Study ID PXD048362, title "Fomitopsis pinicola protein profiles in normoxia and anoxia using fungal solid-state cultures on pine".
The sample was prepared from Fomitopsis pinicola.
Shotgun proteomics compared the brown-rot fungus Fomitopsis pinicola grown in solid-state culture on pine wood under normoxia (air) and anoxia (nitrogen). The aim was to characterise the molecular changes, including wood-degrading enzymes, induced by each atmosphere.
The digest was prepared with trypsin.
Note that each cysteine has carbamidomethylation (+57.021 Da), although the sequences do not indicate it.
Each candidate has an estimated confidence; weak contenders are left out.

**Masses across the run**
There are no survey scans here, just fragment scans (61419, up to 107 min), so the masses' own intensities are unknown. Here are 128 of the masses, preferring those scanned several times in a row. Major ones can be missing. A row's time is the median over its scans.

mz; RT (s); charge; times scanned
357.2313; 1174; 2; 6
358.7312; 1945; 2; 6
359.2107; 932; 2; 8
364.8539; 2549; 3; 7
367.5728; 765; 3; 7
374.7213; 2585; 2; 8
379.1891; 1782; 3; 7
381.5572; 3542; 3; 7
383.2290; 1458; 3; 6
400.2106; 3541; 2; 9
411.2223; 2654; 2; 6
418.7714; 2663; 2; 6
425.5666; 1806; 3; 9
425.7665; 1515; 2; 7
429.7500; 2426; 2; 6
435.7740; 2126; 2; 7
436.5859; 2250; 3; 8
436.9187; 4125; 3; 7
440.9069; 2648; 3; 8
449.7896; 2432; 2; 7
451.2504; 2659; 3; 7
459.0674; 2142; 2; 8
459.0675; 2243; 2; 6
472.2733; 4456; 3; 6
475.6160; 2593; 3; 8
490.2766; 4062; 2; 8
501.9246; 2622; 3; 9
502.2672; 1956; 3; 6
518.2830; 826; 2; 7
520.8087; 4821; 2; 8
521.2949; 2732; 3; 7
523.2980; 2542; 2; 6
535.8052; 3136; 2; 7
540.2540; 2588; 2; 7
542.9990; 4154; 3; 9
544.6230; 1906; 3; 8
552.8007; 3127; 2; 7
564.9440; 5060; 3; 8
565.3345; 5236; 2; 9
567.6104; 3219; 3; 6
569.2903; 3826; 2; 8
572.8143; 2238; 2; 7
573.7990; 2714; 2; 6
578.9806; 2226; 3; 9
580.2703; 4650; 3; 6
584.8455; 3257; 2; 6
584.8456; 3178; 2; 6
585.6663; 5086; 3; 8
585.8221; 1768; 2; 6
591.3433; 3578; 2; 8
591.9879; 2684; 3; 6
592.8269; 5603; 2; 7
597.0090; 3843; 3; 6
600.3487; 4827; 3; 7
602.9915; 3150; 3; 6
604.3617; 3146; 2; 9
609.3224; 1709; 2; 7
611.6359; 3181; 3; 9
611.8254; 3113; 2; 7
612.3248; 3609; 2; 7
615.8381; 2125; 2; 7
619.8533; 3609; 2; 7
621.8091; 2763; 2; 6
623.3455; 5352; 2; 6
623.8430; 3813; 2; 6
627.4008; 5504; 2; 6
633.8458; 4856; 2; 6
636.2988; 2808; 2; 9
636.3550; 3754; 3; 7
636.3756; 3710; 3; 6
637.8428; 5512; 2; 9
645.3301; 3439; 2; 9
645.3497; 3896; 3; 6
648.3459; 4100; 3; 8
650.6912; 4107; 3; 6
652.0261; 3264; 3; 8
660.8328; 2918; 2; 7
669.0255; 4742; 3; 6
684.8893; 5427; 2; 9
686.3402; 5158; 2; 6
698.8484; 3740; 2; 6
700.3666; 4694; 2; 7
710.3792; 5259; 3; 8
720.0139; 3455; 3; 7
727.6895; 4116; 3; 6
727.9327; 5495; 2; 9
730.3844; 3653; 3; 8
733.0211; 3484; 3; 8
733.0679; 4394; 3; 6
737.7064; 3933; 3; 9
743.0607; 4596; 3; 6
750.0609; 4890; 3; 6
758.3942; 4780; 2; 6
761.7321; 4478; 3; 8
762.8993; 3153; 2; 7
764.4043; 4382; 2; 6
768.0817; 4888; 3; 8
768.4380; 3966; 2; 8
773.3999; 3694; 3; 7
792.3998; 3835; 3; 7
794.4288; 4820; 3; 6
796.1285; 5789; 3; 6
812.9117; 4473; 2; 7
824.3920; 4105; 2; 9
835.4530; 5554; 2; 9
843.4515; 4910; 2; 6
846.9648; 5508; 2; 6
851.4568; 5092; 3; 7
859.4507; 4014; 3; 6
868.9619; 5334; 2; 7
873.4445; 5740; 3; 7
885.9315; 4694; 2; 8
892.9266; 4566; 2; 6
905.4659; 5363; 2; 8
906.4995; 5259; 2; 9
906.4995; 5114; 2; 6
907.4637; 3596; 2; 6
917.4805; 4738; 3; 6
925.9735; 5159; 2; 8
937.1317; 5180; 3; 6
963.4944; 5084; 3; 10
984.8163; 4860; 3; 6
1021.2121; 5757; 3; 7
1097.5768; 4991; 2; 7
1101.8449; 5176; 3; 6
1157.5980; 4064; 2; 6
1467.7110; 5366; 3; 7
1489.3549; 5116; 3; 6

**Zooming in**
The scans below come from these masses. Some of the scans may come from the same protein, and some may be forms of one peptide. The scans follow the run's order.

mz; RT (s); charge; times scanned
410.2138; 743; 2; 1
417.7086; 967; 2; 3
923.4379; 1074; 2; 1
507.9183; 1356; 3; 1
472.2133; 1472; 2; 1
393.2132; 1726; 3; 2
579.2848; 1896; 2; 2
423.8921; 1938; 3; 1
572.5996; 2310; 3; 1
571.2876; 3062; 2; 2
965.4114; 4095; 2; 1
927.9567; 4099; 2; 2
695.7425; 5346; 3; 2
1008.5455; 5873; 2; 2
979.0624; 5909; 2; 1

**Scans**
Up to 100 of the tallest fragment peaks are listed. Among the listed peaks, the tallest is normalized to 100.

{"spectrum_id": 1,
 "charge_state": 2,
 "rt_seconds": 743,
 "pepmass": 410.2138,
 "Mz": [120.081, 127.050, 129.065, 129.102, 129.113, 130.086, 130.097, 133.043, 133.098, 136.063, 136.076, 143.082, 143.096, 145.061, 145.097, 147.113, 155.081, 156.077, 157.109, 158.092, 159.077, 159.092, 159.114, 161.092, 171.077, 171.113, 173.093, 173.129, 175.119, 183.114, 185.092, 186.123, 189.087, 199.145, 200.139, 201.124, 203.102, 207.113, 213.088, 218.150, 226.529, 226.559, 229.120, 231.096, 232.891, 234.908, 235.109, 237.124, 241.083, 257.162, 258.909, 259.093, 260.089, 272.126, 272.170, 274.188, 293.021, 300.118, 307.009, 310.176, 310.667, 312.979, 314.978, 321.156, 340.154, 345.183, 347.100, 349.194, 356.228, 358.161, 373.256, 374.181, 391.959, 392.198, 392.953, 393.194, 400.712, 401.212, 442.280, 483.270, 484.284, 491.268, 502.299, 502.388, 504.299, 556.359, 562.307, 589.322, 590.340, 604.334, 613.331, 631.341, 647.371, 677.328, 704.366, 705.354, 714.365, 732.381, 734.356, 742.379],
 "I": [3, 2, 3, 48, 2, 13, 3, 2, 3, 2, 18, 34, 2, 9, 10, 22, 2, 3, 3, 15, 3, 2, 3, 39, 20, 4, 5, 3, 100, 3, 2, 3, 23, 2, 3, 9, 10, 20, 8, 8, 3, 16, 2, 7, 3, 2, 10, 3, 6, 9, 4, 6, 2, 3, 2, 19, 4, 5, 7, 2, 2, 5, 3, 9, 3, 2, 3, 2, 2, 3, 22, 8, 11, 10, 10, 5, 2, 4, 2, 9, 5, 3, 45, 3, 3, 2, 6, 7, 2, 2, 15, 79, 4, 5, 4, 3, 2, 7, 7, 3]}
Marked peaks: y1 175.119, y2 274.188, y3 373.256, y4 502.299, y5 631.341, b2 189.087, y1-H2O 157.109, y1-NH3 158.092, y2-NH3 257.162, y3-NH3 356.228, y4-H2O 484.284, y5-H2O 613.331, b2-H2O 171.077, b3-H2O 300.118, a2 161.092, parent-H2O++ 401.212, internal-VV 199.145, internal-EV-CO 201.124, internal-TE-CO 203.102, internal-TE-H2O 213.088, internal-EV 229.120, internal-TE 231.096, internal-EE-H2O 241.083, internal-EE 259.093, internal-EEV 358.161, imm R 129.113
Best hit: STEEVVR 0.99
Protein: D-lactate dehydrogenase (cytochrome) (FOMPIDRAFT_129619, S8FJL4, Fomitopsis schrenkii)
Probable co-eluting peptide: SGDACIAK (2+, m/z 411.19): b2 145.061, y1 147.113, y2 218.150, b3 260.089, y4 491.268, y5 562.307, y6 677.328, y7 734.356

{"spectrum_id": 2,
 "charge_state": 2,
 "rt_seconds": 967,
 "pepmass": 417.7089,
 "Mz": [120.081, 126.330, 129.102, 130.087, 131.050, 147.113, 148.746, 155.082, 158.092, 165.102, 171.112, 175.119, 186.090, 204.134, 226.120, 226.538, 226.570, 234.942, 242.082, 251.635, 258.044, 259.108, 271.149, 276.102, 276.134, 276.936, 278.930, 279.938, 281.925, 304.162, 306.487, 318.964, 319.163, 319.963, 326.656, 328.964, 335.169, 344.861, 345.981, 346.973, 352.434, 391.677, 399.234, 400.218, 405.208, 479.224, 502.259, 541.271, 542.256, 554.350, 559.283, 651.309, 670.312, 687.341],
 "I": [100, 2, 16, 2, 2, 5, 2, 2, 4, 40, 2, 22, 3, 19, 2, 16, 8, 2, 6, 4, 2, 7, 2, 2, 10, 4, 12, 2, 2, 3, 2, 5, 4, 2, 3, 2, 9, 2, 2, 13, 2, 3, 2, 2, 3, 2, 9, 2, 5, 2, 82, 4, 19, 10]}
Marked peaks: y1 175.119, y2 304.162, y3 405.208, y4 502.259, y4++ 251.635, y5 559.283, y6 687.341, b2 276.134, y1-NH3 158.092, y5-H2O 541.271, y5-NH3 542.256, y6-NH3 670.312, y6-H2O++ 335.169, b2-NH3 259.108, internal-GP 155.082, imm F 120.081
Best hit: FQGPTER 0.99
Protein: D-lactate dehydrogenase (cytochrome) (FOMPIDRAFT_129619, S8FJL4, Fomitopsis schrenkii)

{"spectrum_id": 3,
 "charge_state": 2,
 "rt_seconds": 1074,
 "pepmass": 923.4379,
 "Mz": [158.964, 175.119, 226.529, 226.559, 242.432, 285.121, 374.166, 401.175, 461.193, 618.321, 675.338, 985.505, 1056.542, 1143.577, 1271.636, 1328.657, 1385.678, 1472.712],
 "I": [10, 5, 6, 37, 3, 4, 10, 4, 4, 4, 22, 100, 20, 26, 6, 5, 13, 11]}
Marked peaks: y1 175.119, y6 618.321, y7 675.338, y11 985.505, y12 1056.542, y13 1143.577, y14 1271.636, y15 1328.657, y16 1385.678, y17 1472.712, b4 374.166, b3-H2O 285.121
Best hit: SSQASGGQSAPGGVGPSSATR 0.99
Protein: D-lactate dehydrogenase (cytochrome) (FOMPIDRAFT_129619, S8FJL4, Fomitopsis schrenkii)

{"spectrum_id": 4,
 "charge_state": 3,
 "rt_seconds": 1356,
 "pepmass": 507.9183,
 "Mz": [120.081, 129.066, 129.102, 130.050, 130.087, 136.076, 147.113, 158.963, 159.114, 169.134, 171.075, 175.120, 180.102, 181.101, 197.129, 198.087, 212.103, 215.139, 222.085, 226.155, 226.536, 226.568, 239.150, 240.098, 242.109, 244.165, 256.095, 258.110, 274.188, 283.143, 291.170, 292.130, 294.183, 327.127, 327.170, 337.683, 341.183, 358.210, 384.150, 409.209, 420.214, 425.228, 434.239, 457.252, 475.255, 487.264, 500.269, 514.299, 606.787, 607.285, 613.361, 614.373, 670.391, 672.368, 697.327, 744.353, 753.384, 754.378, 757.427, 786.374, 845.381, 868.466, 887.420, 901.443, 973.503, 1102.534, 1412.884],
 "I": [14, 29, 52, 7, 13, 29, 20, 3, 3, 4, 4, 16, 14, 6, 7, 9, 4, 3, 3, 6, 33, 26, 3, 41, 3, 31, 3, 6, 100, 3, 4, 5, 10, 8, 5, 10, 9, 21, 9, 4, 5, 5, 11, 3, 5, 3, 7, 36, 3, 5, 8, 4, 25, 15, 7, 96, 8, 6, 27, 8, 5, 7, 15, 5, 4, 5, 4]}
Marked peaks: y1 147.113, y2 294.183, y3 457.252, y6 845.381, y8 1102.534, y10++ 697.327, y1-H2O 129.102, y1-NH3 130.087, y9-H2O++ 606.787, y9-NH3++ 607.285, imm F 120.081, imm Y 136.076
Best hit: KYQEKDCLYFK 0.90
Protein: D-lactate dehydrogenase (cytochrome) (FOMPIDRAFT_129619, S8FJL4, Fomitopsis schrenkii)

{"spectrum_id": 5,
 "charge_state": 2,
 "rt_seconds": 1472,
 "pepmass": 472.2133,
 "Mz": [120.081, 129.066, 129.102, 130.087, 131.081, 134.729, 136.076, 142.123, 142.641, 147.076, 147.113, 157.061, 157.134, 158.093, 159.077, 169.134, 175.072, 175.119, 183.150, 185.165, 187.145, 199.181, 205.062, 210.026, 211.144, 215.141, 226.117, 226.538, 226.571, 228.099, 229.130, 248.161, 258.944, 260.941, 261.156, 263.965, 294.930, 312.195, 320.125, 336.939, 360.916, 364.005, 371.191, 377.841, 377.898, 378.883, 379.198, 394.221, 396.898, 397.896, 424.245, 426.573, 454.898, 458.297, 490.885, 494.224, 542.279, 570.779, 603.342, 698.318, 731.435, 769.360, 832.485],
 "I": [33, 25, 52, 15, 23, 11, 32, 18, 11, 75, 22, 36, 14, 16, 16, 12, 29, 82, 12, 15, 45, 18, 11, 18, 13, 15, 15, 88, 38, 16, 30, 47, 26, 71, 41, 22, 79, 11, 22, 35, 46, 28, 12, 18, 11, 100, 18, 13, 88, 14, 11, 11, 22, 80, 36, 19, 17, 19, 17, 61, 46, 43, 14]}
Marked peaks: y1 147.113, y2 248.161, y3 379.198, y4 494.224, y6 698.318, y7 769.360, b2 175.072, y1-H2O 129.102, y1-NH3 130.087, b2-H2O 157.061, b3-H2O 228.099, a2 147.076, internal-GFD 320.125, imm F 120.081
Best hit: SSAGFDMTK 0.99
Protein: D-lactate dehydrogenase (cytochrome) (FOMPIDRAFT_129619, S8FJL4, Fomitopsis schrenkii)

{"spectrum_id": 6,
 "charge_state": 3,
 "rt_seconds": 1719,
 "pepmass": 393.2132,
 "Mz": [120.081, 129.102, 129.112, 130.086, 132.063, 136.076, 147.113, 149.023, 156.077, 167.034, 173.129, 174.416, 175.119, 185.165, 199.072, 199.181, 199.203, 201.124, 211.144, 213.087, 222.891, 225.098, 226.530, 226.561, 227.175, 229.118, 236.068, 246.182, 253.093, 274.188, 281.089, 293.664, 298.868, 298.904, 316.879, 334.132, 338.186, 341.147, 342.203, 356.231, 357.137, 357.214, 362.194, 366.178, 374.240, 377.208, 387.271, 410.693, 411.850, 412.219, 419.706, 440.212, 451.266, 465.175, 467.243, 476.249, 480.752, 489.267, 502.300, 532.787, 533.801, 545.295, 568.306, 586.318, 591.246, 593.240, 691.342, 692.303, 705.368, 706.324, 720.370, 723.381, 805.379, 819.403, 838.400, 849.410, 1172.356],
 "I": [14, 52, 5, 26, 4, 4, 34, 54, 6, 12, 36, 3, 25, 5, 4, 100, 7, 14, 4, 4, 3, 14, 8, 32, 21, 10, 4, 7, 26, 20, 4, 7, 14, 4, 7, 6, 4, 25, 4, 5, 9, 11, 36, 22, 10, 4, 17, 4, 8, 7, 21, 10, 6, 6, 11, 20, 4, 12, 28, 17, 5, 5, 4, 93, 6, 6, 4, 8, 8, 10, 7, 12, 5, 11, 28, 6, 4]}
Marked peaks: y1 175.119, y2 274.188, y3 387.271, y4 502.300, y6 720.370, y7 849.410, b2 201.124, b5 545.295, y8-NH3++ 480.752, a2 173.129, imm R 129.112
Best hit: SIKESMDIVR 0.99
Protein: D-lactate dehydrogenase (cytochrome) (FOMPIDRAFT_129619, S8FJL4, Fomitopsis schrenkii)

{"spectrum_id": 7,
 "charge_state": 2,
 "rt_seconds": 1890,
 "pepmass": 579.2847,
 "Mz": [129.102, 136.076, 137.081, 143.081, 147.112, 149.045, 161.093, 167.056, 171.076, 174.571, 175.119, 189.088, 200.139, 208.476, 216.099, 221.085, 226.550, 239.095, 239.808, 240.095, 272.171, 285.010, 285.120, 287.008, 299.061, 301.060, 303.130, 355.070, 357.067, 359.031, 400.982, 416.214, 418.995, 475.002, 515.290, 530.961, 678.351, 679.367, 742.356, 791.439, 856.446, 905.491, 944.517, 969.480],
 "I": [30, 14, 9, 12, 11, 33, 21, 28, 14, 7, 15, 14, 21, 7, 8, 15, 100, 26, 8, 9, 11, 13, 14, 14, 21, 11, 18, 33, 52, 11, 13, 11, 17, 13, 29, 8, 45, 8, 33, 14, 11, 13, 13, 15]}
Marked peaks: y1 175.119, y6 742.356, y8 969.480, b2 189.088, b3 303.130, b4 416.214, y7-CH4SO 791.439, y8-CH4SO 905.491, b2-H2O 171.076, b3-H2O 285.120, a2 161.093, imm Y 136.076
Best hit: STNLYGM(ox)SLR 0.90
Protein: D-lactate dehydrogenase (cytochrome) (FOMPIDRAFT_129619, S8FJL4, Fomitopsis schrenkii)

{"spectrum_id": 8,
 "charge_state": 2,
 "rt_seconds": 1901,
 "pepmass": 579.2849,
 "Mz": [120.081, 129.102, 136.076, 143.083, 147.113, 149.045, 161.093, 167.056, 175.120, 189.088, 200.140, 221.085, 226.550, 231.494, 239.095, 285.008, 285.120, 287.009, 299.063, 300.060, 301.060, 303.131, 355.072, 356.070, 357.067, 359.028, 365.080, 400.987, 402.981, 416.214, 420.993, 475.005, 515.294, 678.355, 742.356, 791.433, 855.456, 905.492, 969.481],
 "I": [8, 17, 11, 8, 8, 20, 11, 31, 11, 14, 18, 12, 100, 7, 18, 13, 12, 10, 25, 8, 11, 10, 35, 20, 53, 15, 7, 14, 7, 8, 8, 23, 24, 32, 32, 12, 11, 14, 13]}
The same precursor as scan 7 and at about the same time. Recurring here: scan 7's b2, b3, b4, y1, y6 and y8.
Marked peaks: y1 175.120, y6 742.356, y7 855.456, y8 969.481, b2 189.088, b3 303.131, b4 416.214, y5-CH4SO 515.294, y6-CH4SO 678.355, y8-CH4SO 905.492, b3-H2O 285.120, a2 161.093, imm Y 136.076
Best hit: STNLYGM(ox)SLR 0.90
Protein: D-lactate dehydrogenase (cytochrome) (FOMPIDRAFT_129619, S8FJL4, Fomitopsis schrenkii)

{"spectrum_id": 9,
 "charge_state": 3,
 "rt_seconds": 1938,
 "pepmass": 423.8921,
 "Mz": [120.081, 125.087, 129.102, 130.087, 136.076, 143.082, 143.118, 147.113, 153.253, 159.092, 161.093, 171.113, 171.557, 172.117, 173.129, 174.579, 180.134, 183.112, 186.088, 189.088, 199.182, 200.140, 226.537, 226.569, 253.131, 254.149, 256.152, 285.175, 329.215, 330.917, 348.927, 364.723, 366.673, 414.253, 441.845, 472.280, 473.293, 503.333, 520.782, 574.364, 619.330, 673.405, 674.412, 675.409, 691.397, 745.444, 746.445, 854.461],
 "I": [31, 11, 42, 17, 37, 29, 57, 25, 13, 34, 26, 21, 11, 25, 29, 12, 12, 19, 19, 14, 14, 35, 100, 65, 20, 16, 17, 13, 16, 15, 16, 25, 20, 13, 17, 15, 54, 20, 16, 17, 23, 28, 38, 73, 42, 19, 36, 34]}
Marked peaks: y1 147.113, y4 503.333, y6 691.397, y7 854.461, b2 189.088, y1-H2O 129.102, y1-NH3 130.087, y3-NH3++ 200.140, a2 161.093, imm Y 136.076
Best hit: STNLYGMSLRK 0.85
Protein: D-lactate dehydrogenase (cytochrome) (FOMPIDRAFT_129619, S8FJL4, Fomitopsis schrenkii)

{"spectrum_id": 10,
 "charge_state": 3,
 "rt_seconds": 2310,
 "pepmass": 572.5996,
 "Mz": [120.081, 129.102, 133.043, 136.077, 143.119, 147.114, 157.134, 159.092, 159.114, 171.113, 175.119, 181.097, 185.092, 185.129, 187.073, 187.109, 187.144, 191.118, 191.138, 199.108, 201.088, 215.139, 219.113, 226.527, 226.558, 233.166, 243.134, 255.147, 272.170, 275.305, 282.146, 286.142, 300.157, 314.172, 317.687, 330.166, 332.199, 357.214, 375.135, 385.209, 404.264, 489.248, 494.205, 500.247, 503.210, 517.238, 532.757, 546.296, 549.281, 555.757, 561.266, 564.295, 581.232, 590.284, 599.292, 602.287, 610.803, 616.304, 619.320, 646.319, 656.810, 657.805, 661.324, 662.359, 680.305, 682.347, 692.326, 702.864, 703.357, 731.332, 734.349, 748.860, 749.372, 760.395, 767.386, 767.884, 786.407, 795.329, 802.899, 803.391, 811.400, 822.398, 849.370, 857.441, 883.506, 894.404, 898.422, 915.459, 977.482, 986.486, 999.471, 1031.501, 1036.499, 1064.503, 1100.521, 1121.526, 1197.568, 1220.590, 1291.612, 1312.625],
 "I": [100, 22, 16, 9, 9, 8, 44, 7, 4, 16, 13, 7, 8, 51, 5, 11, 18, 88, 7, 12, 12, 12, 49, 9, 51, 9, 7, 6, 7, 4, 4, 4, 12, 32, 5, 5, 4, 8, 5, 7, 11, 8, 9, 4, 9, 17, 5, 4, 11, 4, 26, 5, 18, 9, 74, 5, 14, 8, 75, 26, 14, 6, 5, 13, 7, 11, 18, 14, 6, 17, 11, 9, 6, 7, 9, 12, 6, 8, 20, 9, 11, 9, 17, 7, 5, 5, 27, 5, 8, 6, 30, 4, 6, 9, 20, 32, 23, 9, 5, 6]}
Marked peaks: y1 175.119, y4 494.205, y5 581.232, y6 680.305, y7 795.329, y8 894.404, b2 185.092, b6 549.281, b7 662.359, b8 822.398, b10 1036.499, y5-CH4SO 517.238, y6-CH4SO 616.304, y7-CH4SO 731.332, imm C(cam) 133.043
Best hit: SPHVGAICVDVSGM(ox)DR 0.90
Protein: D-lactate dehydrogenase (cytochrome) (FOMPIDRAFT_129619, S8FJL4, Fomitopsis schrenkii)
Probable co-eluting peptide: IGDVVDAVGSGR (2+, m/z 572.80): b2 171.113, b3 286.142, b4 385.209, y7 661.324, y8 760.395

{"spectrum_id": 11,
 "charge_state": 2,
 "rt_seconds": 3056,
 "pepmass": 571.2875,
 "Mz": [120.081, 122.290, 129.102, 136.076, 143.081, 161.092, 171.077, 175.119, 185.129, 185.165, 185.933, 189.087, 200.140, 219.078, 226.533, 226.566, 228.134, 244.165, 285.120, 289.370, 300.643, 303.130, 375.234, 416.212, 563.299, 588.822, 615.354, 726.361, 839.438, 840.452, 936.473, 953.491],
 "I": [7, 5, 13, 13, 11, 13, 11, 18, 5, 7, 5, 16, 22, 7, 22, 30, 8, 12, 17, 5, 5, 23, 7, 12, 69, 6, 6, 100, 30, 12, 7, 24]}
Relative to scan 7, this peptide measures about 15.99 Da lighter. Shared peaks include that scan's b2, b3, b4 and y1. Shifted by that mass: that scan's y6 to 726.361, y8 to 953.491.
Marked peaks: y1 175.119, y3 375.234, y5 563.299, y6 726.361, y7 839.438, y8 953.491, b2 189.087, b3 303.130, b4 416.212, y8-NH3 936.473, b2-H2O 171.077, b3-H2O 285.120, a2 161.092, internal-NL-CO 200.140, internal-MS 219.078, internal-NL 228.134, imm Y 136.076
Best hit: STNLYGMSLR 0.99
Protein: D-lactate dehydrogenase (cytochrome) (FOMPIDRAFT_129619, S8FJL4, Fomitopsis schrenkii)

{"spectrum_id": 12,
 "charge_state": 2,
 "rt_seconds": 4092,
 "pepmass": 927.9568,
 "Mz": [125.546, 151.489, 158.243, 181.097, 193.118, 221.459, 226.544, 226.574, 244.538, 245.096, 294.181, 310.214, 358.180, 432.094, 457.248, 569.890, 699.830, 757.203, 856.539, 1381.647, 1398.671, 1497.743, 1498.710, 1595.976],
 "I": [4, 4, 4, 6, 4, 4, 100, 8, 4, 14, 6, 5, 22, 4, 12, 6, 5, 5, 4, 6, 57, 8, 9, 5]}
Marked peaks: y13 1398.671, y13++ 699.830, y14 1497.743, b2 245.096, b3 358.180, b4 457.248, y13-NH3 1381.647, b2-CH4SO 181.097, b3-CH4SO 294.181, internal-PIV 310.214
Best hit: M(ox)PIVPYSGATSLEGNFR 0.60
Protein: D-lactate dehydrogenase (cytochrome) (FOMPIDRAFT_129619, S8FJL4, Fomitopsis schrenkii), if the peptide is right

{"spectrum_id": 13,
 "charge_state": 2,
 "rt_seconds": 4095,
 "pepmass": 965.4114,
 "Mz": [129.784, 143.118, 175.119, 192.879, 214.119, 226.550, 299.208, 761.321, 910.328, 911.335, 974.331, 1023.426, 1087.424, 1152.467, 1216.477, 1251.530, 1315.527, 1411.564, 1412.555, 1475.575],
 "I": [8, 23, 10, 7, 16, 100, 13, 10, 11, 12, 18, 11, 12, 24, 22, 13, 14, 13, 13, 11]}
Marked peaks: y1 175.119, y7 974.331, y8 1087.424, y9 1216.477, y10 1315.527, y11 1475.575, b3 214.119, y8-CH4SO 1023.426, y9-CH4SO 1152.467, y10-CH4SO 1251.530, y11-CH4SO 1411.564
Best hit: GVGIQCVELCDDDFM(ox)R 0.90
Protein: D-lactate dehydrogenase (cytochrome) (FOMPIDRAFT_129619, S8FJL4, Fomitopsis schrenkii)

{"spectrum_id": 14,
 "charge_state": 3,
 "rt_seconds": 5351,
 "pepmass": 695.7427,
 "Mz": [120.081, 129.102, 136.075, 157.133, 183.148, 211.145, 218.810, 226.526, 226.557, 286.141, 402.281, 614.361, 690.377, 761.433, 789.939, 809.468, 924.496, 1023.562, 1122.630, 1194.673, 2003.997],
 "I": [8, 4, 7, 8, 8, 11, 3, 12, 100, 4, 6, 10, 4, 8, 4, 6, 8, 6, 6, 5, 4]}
Marked peaks: y3 402.281, y5 614.361, y6 761.433, y7 924.496, y8 1023.562, y9 1122.630, y1-H2O 129.102, a2 157.133, internal-PTS 286.141, imm F 120.081, imm Y 136.075
Best hit: LAPLLPTSVAVVYFPDVRK 0.90
Protein: D-lactate dehydrogenase (cytochrome) (FOMPIDRAFT_129619, S8FJL4, Fomitopsis schrenkii)

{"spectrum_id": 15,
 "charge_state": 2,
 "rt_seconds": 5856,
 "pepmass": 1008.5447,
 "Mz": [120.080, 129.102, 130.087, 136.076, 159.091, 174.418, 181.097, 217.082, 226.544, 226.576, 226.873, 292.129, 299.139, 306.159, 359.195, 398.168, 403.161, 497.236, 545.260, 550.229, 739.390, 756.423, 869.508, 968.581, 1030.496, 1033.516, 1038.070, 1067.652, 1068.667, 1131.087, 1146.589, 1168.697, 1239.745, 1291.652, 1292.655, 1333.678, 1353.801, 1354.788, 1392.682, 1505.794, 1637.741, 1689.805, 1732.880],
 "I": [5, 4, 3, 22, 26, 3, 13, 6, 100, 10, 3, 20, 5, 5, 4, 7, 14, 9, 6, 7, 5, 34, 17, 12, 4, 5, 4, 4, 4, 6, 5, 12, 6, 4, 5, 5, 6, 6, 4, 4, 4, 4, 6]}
Marked peaks: y7 756.423, y8 869.508, y9 968.581, y10 1067.652, y11 1168.697, y12 1239.745, b2 217.082, b3 403.161, b4 550.229, y1-H2O 129.102, y1-NH3 130.087, y7-NH3 739.390, b9-H2O 1030.496, internal-PNGE 398.168, internal-PNGEV 497.236, imm F 120.080, imm W 159.091
Best hit: SEWFLNATVVLPNGEVIK 0.99
Protein: D-lactate dehydrogenase (cytochrome) (FOMPIDRAFT_129619, S8FJL4, Fomitopsis schrenkii)

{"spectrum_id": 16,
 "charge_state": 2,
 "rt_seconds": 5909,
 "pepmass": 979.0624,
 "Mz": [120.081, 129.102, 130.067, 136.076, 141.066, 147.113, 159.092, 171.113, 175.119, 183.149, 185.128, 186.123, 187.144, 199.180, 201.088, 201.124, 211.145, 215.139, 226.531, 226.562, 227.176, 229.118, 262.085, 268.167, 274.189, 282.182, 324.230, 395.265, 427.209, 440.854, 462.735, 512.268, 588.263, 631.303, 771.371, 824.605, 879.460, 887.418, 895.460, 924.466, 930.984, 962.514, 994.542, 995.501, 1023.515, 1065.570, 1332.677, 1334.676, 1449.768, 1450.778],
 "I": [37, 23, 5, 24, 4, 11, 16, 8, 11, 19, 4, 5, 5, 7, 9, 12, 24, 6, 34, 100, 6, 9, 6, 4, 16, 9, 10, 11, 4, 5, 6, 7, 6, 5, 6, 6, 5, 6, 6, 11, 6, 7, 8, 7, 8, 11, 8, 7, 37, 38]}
Compared with scan 14, this peptide measures about 128.10 Da lighter. Moved by the same mass: that scan's y3 to 274.189 (y2 here), y8 to 895.460 (y7 here), y9 to 994.542 (y8 here).
Marked peaks: y1 175.119, y2 274.189, y7 895.460, y8 994.542, y9 1065.570, y13 1449.768, b2 185.128, b3 282.182, b4 395.265, internal-PLL 324.230, imm F 120.081, imm Y 136.076, y13 13C 1450.778
Best hit: LAPLLPTSVAVVYFPDVR 0.99
Protein: D-lactate dehydrogenase (cytochrome) (FOMPIDRAFT_129619, S8FJL4, Fomitopsis schrenkii)

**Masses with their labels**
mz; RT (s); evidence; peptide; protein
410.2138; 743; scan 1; STEEVVR; D-lactate dehydrogenase (cytochrome) (S8FJL4)
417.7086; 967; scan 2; FQGPTER; D-lactate dehydrogenase (cytochrome) (S8FJL4)
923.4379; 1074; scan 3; SSQASGGQSAPGGVGPSSATR; D-lactate dehydrogenase (cytochrome) (S8FJL4)
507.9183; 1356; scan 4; KYQEKDCLYFK; D-lactate dehydrogenase (cytochrome) (S8FJL4)
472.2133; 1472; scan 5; SSAGFDMTK; D-lactate dehydrogenase (cytochrome) (S8FJL4)
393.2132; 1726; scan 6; SIKESMDIVR; D-lactate dehydrogenase (cytochrome) (S8FJL4)
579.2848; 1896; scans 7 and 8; STNLYGM(ox)SLR; D-lactate dehydrogenase (cytochrome) (S8FJL4)
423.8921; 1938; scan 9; STNLYGMSLRK; D-lactate dehydrogenase (cytochrome) (S8FJL4)
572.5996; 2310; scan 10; SPHVGAICVDVSGM(ox)DR; D-lactate dehydrogenase (cytochrome) (S8FJL4)
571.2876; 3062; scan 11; STNLYGMSLR; D-lactate dehydrogenase (cytochrome) (S8FJL4)
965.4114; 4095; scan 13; GVGIQCVELCDDDFM(ox)R; D-lactate dehydrogenase (cytochrome) (S8FJL4)
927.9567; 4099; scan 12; M(ox)PIVPYSGATSLEGNFR (uncertain); D-lactate dehydrogenase (cytochrome) (S8FJL4), if the peptide is right
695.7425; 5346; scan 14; LAPLLPTSVAVVYFPDVRK; D-lactate dehydrogenase (cytochrome) (S8FJL4)
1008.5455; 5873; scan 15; SEWFLNATVVLPNGEVIK; D-lactate dehydrogenase (cytochrome) (S8FJL4)
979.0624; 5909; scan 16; LAPLLPTSVAVVYFPDVR; D-lactate dehydrogenase (cytochrome) (S8FJL4)

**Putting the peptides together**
- Scans 1, 2, 3, 4, 5, 6, 7, 8, 9, 10, 11, 13, 14, 15 and 16: 13 peptides of D-lactate dehydrogenase (cytochrome) (FOMPIDRAFT_129619, S8FJL4, Fomitopsis schrenkii). These scans cover residues 20-40, 135-141, 168-183, 249-266, 274-282, 301-319 and 331-384 of its 585 residues. Scan 12 may belong here too.